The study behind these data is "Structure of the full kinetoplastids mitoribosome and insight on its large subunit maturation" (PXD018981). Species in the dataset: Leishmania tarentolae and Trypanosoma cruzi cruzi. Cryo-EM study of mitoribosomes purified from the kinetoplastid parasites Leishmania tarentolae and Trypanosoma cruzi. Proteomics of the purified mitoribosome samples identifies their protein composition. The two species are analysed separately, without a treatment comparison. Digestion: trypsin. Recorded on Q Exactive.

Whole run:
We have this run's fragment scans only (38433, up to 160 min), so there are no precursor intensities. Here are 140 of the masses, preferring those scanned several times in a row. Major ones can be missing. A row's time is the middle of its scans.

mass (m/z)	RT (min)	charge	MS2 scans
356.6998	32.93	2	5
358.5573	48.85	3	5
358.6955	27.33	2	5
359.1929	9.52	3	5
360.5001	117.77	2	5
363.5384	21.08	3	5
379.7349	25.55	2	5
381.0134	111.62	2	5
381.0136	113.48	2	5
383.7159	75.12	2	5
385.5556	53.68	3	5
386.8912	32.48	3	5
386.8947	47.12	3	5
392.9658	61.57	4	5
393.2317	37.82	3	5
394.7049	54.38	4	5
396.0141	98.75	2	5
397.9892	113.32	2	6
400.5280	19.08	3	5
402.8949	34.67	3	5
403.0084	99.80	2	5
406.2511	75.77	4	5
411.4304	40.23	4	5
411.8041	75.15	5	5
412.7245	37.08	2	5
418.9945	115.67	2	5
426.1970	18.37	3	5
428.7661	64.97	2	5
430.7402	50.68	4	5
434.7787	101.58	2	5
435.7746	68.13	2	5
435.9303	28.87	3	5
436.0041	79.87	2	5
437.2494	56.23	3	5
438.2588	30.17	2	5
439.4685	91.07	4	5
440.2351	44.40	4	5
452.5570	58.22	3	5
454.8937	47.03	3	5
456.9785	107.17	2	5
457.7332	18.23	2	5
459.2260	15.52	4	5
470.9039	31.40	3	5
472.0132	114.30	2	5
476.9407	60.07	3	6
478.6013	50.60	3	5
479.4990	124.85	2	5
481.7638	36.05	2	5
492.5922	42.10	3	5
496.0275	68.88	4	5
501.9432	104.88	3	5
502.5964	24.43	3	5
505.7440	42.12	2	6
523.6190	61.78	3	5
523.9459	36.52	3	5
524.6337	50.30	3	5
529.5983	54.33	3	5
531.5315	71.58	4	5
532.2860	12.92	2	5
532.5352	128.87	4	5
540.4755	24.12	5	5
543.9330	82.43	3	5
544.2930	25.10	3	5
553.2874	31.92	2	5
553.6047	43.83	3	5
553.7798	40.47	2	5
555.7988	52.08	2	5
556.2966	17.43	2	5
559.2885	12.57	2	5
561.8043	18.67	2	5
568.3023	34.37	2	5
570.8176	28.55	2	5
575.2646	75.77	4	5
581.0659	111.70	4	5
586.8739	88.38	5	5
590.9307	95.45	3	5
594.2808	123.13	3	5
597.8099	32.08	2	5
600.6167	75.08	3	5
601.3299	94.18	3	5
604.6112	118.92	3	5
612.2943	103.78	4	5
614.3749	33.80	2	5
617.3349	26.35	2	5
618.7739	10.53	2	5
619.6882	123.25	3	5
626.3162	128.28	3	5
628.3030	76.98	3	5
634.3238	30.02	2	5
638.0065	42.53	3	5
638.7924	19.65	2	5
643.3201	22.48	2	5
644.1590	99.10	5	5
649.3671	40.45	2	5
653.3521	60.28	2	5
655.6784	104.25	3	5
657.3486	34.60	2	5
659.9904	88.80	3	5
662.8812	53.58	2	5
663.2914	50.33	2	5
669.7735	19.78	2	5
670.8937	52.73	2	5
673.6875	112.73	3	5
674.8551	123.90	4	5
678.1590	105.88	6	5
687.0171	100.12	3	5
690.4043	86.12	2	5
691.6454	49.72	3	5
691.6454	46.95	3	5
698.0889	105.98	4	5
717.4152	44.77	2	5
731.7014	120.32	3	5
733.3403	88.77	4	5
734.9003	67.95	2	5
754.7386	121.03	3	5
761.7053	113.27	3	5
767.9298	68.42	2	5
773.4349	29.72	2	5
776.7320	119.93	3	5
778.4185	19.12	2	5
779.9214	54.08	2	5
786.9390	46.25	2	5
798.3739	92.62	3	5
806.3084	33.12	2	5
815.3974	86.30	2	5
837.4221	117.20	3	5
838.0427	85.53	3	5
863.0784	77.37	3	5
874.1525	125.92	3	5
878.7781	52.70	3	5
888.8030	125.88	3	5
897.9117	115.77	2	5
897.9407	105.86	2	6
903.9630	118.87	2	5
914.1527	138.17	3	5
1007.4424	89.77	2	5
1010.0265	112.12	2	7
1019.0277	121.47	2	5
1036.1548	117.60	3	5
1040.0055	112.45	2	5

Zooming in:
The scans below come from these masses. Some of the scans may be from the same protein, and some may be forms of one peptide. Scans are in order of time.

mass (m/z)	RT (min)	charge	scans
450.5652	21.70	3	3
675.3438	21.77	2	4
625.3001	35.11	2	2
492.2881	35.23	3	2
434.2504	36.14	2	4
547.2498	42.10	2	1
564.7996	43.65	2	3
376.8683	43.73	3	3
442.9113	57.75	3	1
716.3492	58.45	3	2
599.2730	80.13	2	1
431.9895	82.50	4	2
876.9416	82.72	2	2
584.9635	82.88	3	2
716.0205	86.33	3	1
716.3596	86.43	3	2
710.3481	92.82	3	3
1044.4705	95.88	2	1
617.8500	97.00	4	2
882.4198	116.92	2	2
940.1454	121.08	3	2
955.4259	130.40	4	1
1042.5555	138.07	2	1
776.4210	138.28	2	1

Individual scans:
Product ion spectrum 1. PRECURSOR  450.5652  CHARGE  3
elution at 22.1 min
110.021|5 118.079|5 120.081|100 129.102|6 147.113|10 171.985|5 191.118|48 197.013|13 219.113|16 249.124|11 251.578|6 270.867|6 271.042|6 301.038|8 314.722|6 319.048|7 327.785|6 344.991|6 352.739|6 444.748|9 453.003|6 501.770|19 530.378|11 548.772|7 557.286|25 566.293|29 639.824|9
What it could be:
- AFENNDEVRKK 99%
Ion assignments: imm(F) at 120.081; y1-H2O+ at 129.102; y1+ at 147.113; a2+ at 191.118; b2+ at 219.113; y7++ at 444.748; y8++ at 501.770; y4+ at 530.378; y9-H2O++ at 557.286; y9++ at 566.293; y10++ at 639.824

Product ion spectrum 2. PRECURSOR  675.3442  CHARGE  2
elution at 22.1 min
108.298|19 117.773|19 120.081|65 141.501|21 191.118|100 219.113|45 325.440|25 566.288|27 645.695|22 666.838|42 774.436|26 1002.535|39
What it could be:
- AFENNDEVRKK 90%
Ion assignments: imm(F) at 120.081; a2+ at 191.118; b2+ at 219.113; y9++ at 566.288; precursor-NH3++ at 666.838; y6+ at 774.436; y8+ at 1002.535

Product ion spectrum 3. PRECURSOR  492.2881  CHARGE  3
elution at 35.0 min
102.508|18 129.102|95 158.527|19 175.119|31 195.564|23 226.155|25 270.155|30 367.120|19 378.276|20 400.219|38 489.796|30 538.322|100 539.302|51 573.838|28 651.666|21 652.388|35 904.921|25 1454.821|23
What it could be:
- (+42.01)-SAKAPPKTLHQVR 99%
Ion assignments: y1+ at 175.119; int(PK) at 226.155; y4++ at 270.155; b4+ at 400.219; y8++ at 489.796; y9++ at 538.322; y4+ at 539.302; y10++ at 573.838; y5+ at 652.388

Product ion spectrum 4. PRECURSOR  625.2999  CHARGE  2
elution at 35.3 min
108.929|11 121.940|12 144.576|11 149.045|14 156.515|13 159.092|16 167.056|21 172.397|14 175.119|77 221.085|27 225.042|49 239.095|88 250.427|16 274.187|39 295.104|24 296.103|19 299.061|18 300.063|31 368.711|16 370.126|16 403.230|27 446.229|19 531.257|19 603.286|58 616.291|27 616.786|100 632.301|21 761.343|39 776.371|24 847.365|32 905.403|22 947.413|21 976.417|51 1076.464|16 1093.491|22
What it could be:
- RAFENNDEVR 90%
Ion assignments: y1+ at 175.119; y2+ at 274.187; y3+ at 403.230; precursor-H2O++ at 616.291; precursor-NH3++ at 616.786; y5+ at 632.301; b7+ at 847.365; b8+ at 976.417; y9-NH3+ at 1076.464; y9+ at 1093.491

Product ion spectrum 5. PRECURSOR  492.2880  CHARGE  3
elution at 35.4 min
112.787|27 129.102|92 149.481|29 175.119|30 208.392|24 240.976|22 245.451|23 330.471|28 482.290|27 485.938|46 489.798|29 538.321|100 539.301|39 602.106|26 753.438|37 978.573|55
Same precursor as scan 3 and at about the same time. The peaks in common include that scan's y1+, y4+, y8++ and y9++.
What it could be:
- (+42.01)-SAKAPPKTLHQVR 90%
Ion assignments: y1+ at 175.119; y8++ at 489.798; y9++ at 538.321; y4+ at 539.301; y6+ at 753.438; y8+ at 978.573

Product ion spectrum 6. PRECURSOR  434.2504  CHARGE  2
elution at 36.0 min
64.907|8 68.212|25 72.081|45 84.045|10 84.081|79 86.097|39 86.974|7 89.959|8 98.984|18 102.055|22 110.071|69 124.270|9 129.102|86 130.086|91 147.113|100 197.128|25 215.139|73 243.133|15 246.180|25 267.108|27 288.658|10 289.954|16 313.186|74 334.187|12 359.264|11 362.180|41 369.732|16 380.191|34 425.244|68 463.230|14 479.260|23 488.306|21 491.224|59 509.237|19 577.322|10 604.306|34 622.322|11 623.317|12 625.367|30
What it could be:
- ELHELVK 99%
Ion assignments: imm(V) at 72.081; imm(E-H2O) at 84.045; imm(K-NH3) at 84.081; imm(L/I) at 86.097; a1+ at 102.055; imm(H) at 110.071; y1-H2O+ at 129.102; y1-NH3+ at 130.086; y1+ at 147.113; a2+ at 215.139; b2+ at 243.133; y2+ at 246.180; int(HE) at 267.108; y5++ at 313.186; y3+ at 359.264; b3-H2O+ at 362.180; y6++ at 369.732; b3+ at 380.191; precursor-H2O++ at 425.244; int(HELV) at 479.260; y4+ at 488.306; b4-H2O+ at 491.224; b4+ at 509.237; b5-H2O+ at 604.306; b5+ at 622.322; y5+ at 625.367

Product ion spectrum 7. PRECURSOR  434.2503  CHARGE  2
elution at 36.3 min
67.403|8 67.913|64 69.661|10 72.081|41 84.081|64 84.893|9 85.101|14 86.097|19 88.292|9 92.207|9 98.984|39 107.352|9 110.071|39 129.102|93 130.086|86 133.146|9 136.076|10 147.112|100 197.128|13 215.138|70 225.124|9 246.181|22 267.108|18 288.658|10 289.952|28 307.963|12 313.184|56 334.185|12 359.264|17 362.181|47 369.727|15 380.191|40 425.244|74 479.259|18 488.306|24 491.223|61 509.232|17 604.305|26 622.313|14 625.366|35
The same precursor as scan 6 and at about the same time. Shared peaks include that scan's b5+, y1+, y2+, y3+, y4+, y5+, y5++ and y6++.
What it could be:
- ELHELVK 99%
Ion assignments: imm(V) at 72.081; imm(K-NH3) at 84.081; imm(L/I) at 86.097; imm(H) at 110.071; y1-H2O+ at 129.102; y1-NH3+ at 130.086; y1+ at 147.112; a2+ at 215.138; b2-H2O+ at 225.124; y2+ at 246.181; int(HE) at 267.108; y5++ at 313.184; y3+ at 359.264; b3-H2O+ at 362.181; y6++ at 369.727; b3+ at 380.191; precursor-H2O++ at 425.244; int(HELV) at 479.259; y4+ at 488.306; b4-H2O+ at 491.223; b4+ at 509.232; b5-H2O+ at 604.305; b5+ at 622.313; y5+ at 625.366

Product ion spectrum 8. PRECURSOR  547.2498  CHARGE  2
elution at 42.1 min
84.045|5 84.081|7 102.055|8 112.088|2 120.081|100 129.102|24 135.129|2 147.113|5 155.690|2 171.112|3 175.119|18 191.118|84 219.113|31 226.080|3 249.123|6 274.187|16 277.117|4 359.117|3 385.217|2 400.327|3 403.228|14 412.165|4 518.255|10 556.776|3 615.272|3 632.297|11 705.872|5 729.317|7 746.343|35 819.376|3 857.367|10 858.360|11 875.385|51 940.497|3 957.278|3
Against scan 4, this peptide measures about 156.10 Da lighter. Shared peaks include that scan's y1+, y2+, y3+ and y5+.
What it could be:
- AFENNDEVR 99%
Ion assignments: imm(E-H2O) at 84.045; imm(E) at 102.055; imm(R-NH3) at 112.088; imm(F) at 120.081; y1+ at 175.119; a2+ at 191.118; b2+ at 219.113; int(FE-CO) at 249.123; y2+ at 274.187; int(FE) at 277.117; int(NDE) at 359.117; y3-H2O+ at 385.217; y3+ at 403.228; y4+ at 518.255; y5-NH3+ at 615.272; y5+ at 632.297; y6-NH3+ at 729.317; y6+ at 746.343; y7-H2O+ at 857.367; y7-NH3+ at 858.360; y7+ at 875.385

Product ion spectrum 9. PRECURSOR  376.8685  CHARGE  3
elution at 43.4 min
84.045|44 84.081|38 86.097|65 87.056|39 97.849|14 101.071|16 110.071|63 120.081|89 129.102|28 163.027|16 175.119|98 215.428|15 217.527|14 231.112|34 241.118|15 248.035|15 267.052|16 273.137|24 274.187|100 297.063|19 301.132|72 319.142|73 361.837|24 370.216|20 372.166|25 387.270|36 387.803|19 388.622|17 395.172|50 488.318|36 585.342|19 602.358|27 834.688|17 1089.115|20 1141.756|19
What it could be:
- QFNHNTLVR 99%
Ion assignments: imm(Q-NH3) at 84.045; imm(L/I) at 86.097; imm(N) at 87.056; a1+ at 101.071; imm(H) at 110.071; imm(F) at 120.081; y1+ at 175.119; y2+ at 274.187; y6++ at 370.216; b3-H2O+ at 372.166; y3+ at 387.270; y4+ at 488.318; y5+ at 602.358

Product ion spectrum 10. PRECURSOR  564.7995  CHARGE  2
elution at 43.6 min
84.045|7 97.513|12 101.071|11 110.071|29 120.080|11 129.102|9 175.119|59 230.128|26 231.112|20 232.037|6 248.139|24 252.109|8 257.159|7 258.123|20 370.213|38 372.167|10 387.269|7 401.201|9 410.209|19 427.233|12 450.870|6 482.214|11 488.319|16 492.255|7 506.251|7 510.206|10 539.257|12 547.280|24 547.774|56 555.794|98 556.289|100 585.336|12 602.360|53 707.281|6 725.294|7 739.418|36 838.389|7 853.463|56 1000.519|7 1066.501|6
The same neutral mass as scan 9, in a different charge state and at about the same time. Recurring here: scan 9's y1+, y3+, y4+, y5+ and y6++.
What it could be:
- QFNHNTLVR 99%
Ion assignments: imm(Q-NH3) at 84.045; a1+ at 101.071; imm(H) at 110.071; imm(F) at 120.080; y1+ at 175.119; a2+ at 248.139; int(NH) at 252.109; y2-NH3+ at 257.159; b2-H2O+ at 258.123; y6++ at 370.213; b3-H2O+ at 372.167; y3+ at 387.269; y7++ at 427.233; y4+ at 488.319; y8-NH3++ at 492.255; b4-NH3+ at 510.206; precursor-H2O++ at 555.794; precursor-NH3++ at 556.289; y5-NH3+ at 585.336; y5+ at 602.360; b6-NH3+ at 725.294; y6+ at 739.418; b7-NH3+ at 838.389; y7+ at 853.463; y8+ at 1000.519

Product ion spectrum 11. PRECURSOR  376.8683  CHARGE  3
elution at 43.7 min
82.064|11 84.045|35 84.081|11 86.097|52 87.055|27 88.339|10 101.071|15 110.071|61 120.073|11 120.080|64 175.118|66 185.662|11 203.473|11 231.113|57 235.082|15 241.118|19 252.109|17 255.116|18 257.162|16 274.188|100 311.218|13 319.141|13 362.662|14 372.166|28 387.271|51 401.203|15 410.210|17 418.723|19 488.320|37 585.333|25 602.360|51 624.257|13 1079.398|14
The same precursor as scan 9 and at about the same time. The peaks in common include that scan's y1+, y2+, y3+, y4+ and y5+.
What it could be:
- QFNHNTLVR 99%
Ion assignments: imm(Q-NH3) at 84.045; imm(L/I) at 86.097; imm(N) at 87.055; a1+ at 101.071; imm(H) at 110.071; imm(F) at 120.080; y1+ at 175.118; int(NH) at 252.109; b4-H2O++ at 255.116; y2-NH3+ at 257.162; y2+ at 274.188; b6-H2O++ at 362.662; b3-H2O+ at 372.166; y3+ at 387.271; y7-NH3++ at 418.723; y4+ at 488.320; y5-NH3+ at 585.333; y5+ at 602.360; b5-NH3+ at 624.257

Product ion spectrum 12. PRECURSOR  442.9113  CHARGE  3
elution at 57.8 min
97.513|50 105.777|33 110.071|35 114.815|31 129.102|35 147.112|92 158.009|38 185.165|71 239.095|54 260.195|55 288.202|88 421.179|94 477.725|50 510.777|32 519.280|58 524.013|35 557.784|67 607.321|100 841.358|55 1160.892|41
What it could be:
- IVMRDDSHILK 99%
Ion assignments: imm(H) at 110.071; y1-H2O+ at 129.102; y1+ at 147.112; a2+ at 185.165; y2+ at 260.195; b8++ at 477.725; y9++ at 557.784; y10++ at 607.321

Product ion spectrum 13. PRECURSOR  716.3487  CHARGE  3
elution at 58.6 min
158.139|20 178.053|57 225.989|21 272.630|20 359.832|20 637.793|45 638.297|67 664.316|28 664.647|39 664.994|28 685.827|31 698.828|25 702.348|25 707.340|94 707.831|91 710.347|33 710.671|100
What it could be: not identified

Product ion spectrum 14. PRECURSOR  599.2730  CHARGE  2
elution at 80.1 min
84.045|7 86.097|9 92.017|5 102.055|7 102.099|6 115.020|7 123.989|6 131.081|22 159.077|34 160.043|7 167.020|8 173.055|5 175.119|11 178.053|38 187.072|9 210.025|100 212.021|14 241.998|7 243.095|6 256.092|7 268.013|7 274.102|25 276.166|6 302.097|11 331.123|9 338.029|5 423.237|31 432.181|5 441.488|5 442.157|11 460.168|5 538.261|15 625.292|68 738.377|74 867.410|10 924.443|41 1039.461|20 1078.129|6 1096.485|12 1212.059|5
What it could be:
- TGDGELSDFTR 99%
Ion assignments: imm(E-H2O) at 84.045; imm(L/I) at 86.097; imm(E) at 102.055; a2+ at 131.081; b2+ at 159.077; int(GD) at 173.055; y1+ at 175.119; int(GE) at 187.072; b3-H2O+ at 256.092; b3+ at 274.102; y2+ at 276.166; int(DGE) at 302.097; b4+ at 331.123; y3+ at 423.237; b5-H2O+ at 442.157; b5+ at 460.168; y4+ at 538.261; y5+ at 625.292; y6+ at 738.377; y7+ at 867.410; y8+ at 924.443; y9+ at 1039.461; y10+ at 1096.485

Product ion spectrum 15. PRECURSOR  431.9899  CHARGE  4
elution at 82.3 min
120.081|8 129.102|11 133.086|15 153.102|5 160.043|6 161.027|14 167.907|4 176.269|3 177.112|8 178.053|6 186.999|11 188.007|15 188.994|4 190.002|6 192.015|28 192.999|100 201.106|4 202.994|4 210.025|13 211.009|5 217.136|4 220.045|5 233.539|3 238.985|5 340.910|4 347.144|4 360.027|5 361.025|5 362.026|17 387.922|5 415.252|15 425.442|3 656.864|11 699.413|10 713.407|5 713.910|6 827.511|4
What it could be:
- APMIDELQKPLRGEK 90%
Ion assignments: y1-H2O+ at 129.102; y11++ at 656.864; y6+ at 699.413; y12++ at 713.407; y12++ iso1 at 713.910; y7+ at 827.511

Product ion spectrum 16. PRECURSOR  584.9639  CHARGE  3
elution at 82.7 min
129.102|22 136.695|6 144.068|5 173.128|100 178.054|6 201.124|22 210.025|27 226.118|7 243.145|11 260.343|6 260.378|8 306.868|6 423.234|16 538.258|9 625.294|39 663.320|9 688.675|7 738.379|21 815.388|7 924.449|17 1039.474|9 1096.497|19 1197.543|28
Relative to scan 14, this peptide measures about 555.34 Da heavier. Recurring here: that scan's y3+, y4+, y5+, y6+, y8+, y9+ and y10+.
What it could be:
- TVINKTGDGELSDFTR 99%
Ion assignments: a2+ at 173.128; b2+ at 201.124; int(NK) at 243.145; y3+ at 423.234; y4+ at 538.258; y5+ at 625.294; y12++ at 663.320; y6+ at 738.379; y8+ at 924.449; y9+ at 1039.474; y10+ at 1096.497; y11+ at 1197.543

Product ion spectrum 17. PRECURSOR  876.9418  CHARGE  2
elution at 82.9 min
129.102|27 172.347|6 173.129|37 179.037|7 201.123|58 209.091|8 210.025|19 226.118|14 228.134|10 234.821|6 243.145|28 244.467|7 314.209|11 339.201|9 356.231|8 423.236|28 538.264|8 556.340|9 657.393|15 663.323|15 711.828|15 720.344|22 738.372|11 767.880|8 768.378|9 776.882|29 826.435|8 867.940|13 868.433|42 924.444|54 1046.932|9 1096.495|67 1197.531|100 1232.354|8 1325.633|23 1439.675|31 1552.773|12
The same neutral mass as scan 16, in a different charge state and at about the same time. Shared peaks include scan 16's b2+, y3+, y4+, y6+, y8+, y10+, y11+ and y12++.
What it could be:
- TVINKTGDGELSDFTR 99%
Ion assignments: a2+ at 173.129; b2+ at 201.123; int(IN) at 228.134; int(NK) at 243.145; b3+ at 314.209; int(INK) at 356.231; y3+ at 423.236; y4+ at 538.264; b5+ at 556.340; b6+ at 657.393; y12++ at 663.323; y13-NH3++ at 711.828; y13++ at 720.344; y6+ at 738.372; y14-H2O++ at 767.880; y14-NH3++ at 768.378; y14++ at 776.882; precursor-H2O++ at 867.940; precursor-NH3++ at 868.433; y8+ at 924.444; y10+ at 1096.495; y11+ at 1197.531; y12+ at 1325.633; y13+ at 1439.675; y14+ at 1552.773

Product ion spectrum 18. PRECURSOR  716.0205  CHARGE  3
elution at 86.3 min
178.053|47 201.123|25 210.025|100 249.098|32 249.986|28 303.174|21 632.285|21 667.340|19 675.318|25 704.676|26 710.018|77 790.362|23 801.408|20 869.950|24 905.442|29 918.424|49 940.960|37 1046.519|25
What it could be:
- QHAAHALEELKQDEELER 90%
Ion assignments: b2-NH3+ at 249.098; y5+ at 675.318; precursor-H2O+++ at 710.018; y6+ at 790.362; y13++ at 801.408; y14++ at 869.950; y15++ at 905.442; y7+ at 918.424; y16++ at 940.960; y8+ at 1046.519

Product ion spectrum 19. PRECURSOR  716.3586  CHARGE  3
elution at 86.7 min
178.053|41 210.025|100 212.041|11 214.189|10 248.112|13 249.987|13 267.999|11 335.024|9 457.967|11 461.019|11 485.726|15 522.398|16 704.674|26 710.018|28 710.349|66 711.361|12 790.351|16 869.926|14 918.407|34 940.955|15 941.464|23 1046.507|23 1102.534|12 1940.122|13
What it could be:
- QHAAHALEELKQDEELER at M+1 90%
Ion assignments: b2-H2O+ at 248.112; precursor-H2O+++ at 710.018; precursor-H2O+++ iso1 at 710.349; b7-H2O+ at 711.361; y6+ at 790.351; y14++ at 869.926; y7+ at 918.407; y16++ at 940.955; y16++ iso1 at 941.464; y8+ at 1046.507

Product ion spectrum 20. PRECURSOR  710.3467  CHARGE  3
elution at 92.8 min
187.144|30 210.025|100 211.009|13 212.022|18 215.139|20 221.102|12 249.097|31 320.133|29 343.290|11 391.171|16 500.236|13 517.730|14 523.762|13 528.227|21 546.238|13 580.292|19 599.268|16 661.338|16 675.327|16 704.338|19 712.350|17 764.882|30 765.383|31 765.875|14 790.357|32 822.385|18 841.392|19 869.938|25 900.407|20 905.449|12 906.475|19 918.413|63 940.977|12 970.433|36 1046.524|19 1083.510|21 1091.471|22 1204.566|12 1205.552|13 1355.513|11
Against scan 18, the neutral mass is about 17.02 Da lighter. Shared peaks include that scan's y5+, y6+, y7+, y8+, y14++, y15++ and y16++.
What it could be:
- (-17.03)-QHAAHALEELKQDEELER 99%
Ion assignments: a2+ at 221.102; b2+ at 249.097; b3+ at 320.133; b4+ at 391.171; a5+ at 500.236; y8++ at 523.762; b5+ at 528.227; y9++ at 580.292; b6+ at 599.268; b12-H2O++ at 661.338; y5+ at 675.327; precursor-H2O+++ at 704.338; b7+ at 712.350; y12++ at 765.875; y6+ at 790.357; b8+ at 841.392; y14++ at 869.938; y7-H2O+ at 900.407; y15++ at 905.449; y7+ at 918.413; y16++ at 940.977; b9+ at 970.433; y8+ at 1046.524; b10+ at 1083.510

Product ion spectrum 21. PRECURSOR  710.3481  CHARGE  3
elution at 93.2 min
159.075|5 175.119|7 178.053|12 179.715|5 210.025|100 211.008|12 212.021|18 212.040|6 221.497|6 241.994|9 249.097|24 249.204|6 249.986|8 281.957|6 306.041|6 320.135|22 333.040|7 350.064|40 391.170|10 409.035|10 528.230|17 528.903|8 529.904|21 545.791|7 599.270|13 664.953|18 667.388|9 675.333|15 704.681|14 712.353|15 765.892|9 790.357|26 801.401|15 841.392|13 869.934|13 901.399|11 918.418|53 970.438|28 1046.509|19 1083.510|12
The same precursor as scan 20 and at about the same time. The peaks in common include scan 20's b9+, b10+, y5+, y6+, y7+, y8+, y12++ and y14++.
What it could be:
- (-17.03)-QHAAHALEELKQDEELER 99%
Ion assignments: y1+ at 175.119; b2+ at 249.097; b3+ at 320.135; b4+ at 391.170; b5+ at 528.230; b6+ at 599.270; y5+ at 675.333; precursor-NH3+++ at 704.681; b7+ at 712.353; y12++ at 765.892; y6+ at 790.357; y13++ at 801.401; b8+ at 841.392; y14++ at 869.934; y7-NH3+ at 901.399; y7+ at 918.418; b9+ at 970.438; y8+ at 1046.509; b10+ at 1083.510

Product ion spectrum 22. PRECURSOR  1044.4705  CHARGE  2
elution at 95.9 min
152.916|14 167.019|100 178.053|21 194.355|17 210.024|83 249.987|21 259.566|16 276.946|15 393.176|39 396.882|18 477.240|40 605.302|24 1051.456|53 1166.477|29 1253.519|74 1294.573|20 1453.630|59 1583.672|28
What it could be:
- ATYGLESLSDGC(+57.02)AASGATSNR 90%
Ion assignments: b4+ at 393.176; y4+ at 477.240; y6+ at 605.302; y11+ at 1051.456; y12+ at 1166.477; y13+ at 1253.519; y15+ at 1453.630

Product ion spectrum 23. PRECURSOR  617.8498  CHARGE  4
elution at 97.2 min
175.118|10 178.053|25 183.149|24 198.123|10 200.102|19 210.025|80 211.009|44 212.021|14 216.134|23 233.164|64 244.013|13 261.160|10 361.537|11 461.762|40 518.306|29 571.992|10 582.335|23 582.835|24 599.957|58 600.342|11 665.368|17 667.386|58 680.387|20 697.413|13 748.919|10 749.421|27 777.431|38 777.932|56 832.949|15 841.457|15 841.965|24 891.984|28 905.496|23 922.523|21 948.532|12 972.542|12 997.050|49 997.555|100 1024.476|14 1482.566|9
What it could be:
- LFSKPITQGYVAQLPQPAPTRR 99%
Ion assignments: y1+ at 175.118; int(SK-H2O) at 198.123; int(AQ) at 200.102; int(SK) at 216.134; a2+ at 233.164; b2+ at 261.160; y8++ at 461.762; y9++ at 518.306; y10++ at 582.335; y10++ iso1 at 582.835; y12++ at 667.386; y6-NH3+ at 680.387; y6+ at 697.413; y13++ at 748.919; y14++ at 777.431; y14++ iso1 at 777.932; y15-NH3++ at 832.949; y15++ at 841.457; y15++ iso1 at 841.965; y16++ at 891.984; y8-NH3+ at 905.496; y8+ at 922.523; y17++ at 948.532; b9+ at 972.542; y18++ at 997.050; y18++ iso1 at 997.555

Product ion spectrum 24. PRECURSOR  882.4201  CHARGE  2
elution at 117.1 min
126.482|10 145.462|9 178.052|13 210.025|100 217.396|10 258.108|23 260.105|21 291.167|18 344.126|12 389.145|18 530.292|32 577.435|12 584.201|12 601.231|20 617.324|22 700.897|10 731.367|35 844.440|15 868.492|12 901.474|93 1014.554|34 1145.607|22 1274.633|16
What it could be:
- ETMQEMLGINSPAASGK 99%
Ion assignments: int(QE) at 258.108; int(MQ) at 260.105; y3+ at 291.167; b3-H2O+ at 344.126; int(MQE) at 389.145; y6+ at 530.292; b5-H2O+ at 601.231; y7+ at 617.324; y8+ at 731.367; y10+ at 901.474; y11+ at 1014.554; y12+ at 1145.607; y13+ at 1274.633

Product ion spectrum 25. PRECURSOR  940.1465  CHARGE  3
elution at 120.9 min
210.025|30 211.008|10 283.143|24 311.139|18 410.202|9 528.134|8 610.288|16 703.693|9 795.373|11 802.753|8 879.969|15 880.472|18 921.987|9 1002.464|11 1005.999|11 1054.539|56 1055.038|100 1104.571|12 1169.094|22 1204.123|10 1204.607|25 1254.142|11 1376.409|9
What it could be:
- YFVAEVPHDVRVEGPQVVPTQYMR at M+2 75%
- YFVAEVPHDVRVEGPQ(+0.98)VVPTQYMR at M+1 15%
Ion assignments for the first candidate: a2+ at 283.143; b2+ at 311.139; b3+ at 410.202; b5+ at 610.288; y6+ at 795.373; y15++ at 879.969; y15++ iso1 at 880.472; y17++ at 1005.999; y18++ at 1054.539; y18++ iso1 at 1055.038; y9-NH3+ at 1104.571; y21++ at 1204.123

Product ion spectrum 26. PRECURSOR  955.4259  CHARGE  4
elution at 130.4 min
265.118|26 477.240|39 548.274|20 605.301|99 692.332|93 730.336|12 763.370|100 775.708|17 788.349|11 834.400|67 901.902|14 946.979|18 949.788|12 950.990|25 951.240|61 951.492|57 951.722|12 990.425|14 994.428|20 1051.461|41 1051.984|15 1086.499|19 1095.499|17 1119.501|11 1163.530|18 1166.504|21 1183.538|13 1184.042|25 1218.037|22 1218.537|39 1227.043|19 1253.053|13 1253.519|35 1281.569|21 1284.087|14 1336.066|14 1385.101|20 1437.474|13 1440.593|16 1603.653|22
Compared with scan 22, the neutral mass is about 1730.75 Da heavier. Recurring here: that scan's y4+, y6+, y11+ and y13+.
What it could be:
- YTPDAERYEEWYKATYGLESLSDGC(+57.02)AASGATSNR 90%
Ion assignments: b2+ at 265.118; y4+ at 477.240; y5+ at 548.274; y6+ at 605.301; y7+ at 692.332; y8+ at 763.370; y9+ at 834.400; b14++ at 901.902; y10+ at 994.428; y11+ at 1051.461; y12+ at 1166.504; b19++ at 1183.538; b19++ iso1 at 1184.042; b20-H2O++ at 1218.037; b20-NH3++ at 1218.537; b20++ at 1227.043; y13+ at 1253.519; b11+ at 1440.593; b12+ at 1603.653

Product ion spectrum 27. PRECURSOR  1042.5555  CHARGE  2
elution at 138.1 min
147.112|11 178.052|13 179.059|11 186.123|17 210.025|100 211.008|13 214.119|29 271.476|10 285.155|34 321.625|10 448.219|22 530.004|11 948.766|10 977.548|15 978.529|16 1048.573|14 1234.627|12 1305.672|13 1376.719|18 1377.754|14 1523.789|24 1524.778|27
What it could be:
- NVAYIFAAWAGLQKGFAEK 99%
Ion assignments: y1+ at 147.112; a2+ at 186.123; b2+ at 214.119; b3+ at 285.155; b4+ at 448.219; y9+ at 977.548; y10+ at 1048.573; y12+ at 1305.672; y13+ at 1376.719; y14+ at 1523.789

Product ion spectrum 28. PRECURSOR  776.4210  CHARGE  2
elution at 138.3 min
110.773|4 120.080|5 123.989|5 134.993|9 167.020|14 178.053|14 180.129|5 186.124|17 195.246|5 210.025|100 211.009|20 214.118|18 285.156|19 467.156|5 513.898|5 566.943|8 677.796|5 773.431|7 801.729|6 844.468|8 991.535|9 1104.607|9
Relative to scan 27, this peptide measures about 532.27 Da lighter. Recurring here: scan 27's b2+ and b3+. Shifted by that mass: scan 27's y13+ to 844.468 (y8+ here), y14+ to 991.535 (y9+ here).
What it could be:
- NVAYIFAAWAGLQK 90%
Ion assignments: imm(F) at 120.080; a2+ at 186.124; b2+ at 214.118; b3+ at 285.156; y7+ at 773.431; y8+ at 844.468; y9+ at 991.535

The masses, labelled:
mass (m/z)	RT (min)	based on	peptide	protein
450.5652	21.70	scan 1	AFENNDEVRKK	Uncharacterized protein (A0A2V2WK95)
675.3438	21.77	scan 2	AFENNDEVRKK	Uncharacterized protein (A0A2V2WK95)
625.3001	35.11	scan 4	RAFENNDEVR	Uncharacterized protein (A0A2V2WK95)
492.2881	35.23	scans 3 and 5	(+42.01)-SAKAPPKTLHQVR	Protein G4 (Q5XXD6)
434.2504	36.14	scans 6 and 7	ELHELVK	Protein G4 (Q5XXD6)
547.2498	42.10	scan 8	AFENNDEVR	Uncharacterized protein (A0A2V2WK95)
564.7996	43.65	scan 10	QFNHNTLVR	Uncharacterized protein (A0A2V2WK95)
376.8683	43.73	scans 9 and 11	QFNHNTLVR	Uncharacterized protein (A0A2V2WK95)
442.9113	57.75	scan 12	IVMRDDSHILK	Putative mitochondrial RNA binding complex 1 subunit (A0A2V2XAM2)
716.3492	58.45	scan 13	unassigned	-
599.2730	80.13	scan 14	TGDGELSDFTR	Putative mitochondrial RNA binding complex 1 subunit (A0A2V2XAM2)
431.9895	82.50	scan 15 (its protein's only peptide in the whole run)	APMIDELQKPLRGEK	Putative mitochondrial RNA binding complex 1 subunit (A0A2V2XDL6) (rests on one peptide)
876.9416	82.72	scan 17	TVINKTGDGELSDFTR	Putative mitochondrial RNA binding complex 1 subunit (A0A2V2XAM2)
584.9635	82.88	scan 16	TVINKTGDGELSDFTR	Putative mitochondrial RNA binding complex 1 subunit (A0A2V2XAM2)
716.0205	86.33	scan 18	QHAAHALEELKQDEELER	Protein G4 (Q5XXD6)
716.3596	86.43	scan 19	QHAAHALEELKQDEELER at M+1	Protein G4 (Q5XXD6)
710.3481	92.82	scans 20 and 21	(-17.03)-QHAAHALEELKQDEELER	Protein G4 (Q5XXD6)
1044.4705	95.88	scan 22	ATYGLESLSDGC(+57.02)AASGATSNR	Uncharacterized protein (A0A2V2WK95)
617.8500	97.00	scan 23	LFSKPITQGYVAQLPQPAPTRR	Uncharacterized protein (A0A2V2WK95)
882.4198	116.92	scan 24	ETMQEMLGINSPAASGK	Putative mitochondrial RNA binding complex 1 subunit (A0A2V2XAM2)
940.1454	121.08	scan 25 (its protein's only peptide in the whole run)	YFVAEVPHDVRVEGPQVVPTQYMR at M+2 (uncertain)	Putative mitochondrial RNA binding complex 1 subunit (A0A2V2XDL6) (rests on one peptide)
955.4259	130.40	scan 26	YTPDAERYEEWYKATYGLESLSDGC(+57.02)AASGATSNR	Uncharacterized protein (A0A2V2WK95)
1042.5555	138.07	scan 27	NVAYIFAAWAGLQKGFAEK	Protein G4 (Q5XXD6)
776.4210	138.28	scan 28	NVAYIFAAWAGLQK	Protein G4 (Q5XXD6)

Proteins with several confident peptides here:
- Scans 1, 2, 4, 8, 9, 10, 11, 22, 23 and 26: 7 peptides of Uncharacterized protein (C3747_22g1705c, A0A2V2WK95, Trypanosoma cruzi). These scans cover residues 10-31, 37-82 and 112-120 of its 120 residues.
- Scans 3, 5, 6, 7, 18, 19, 20, 21, 27 and 28: 5 peptides of Protein G4 (Q5XXD6, Trypanosoma cruzi). These scans cover residues 2-33, 55-72 and 81-87 of its 91 residues.
- Scans 12, 14, 16, 17 and 24: 4 peptides of Putative mitochondrial RNA binding complex 1 subunit (C3747_20g75, A0A2V2XAM2, Trypanosoma cruzi). These scans cover residues 96-122 and 200-216 of its 301 residues.
- Scans 15 and 25: 2 peptides of Putative mitochondrial RNA binding complex 1 subunit (C3747_12g297, A0A2V2XDL6, Trypanosoma cruzi). These scans cover residues 280-303 and 336-350 of its 389 residues.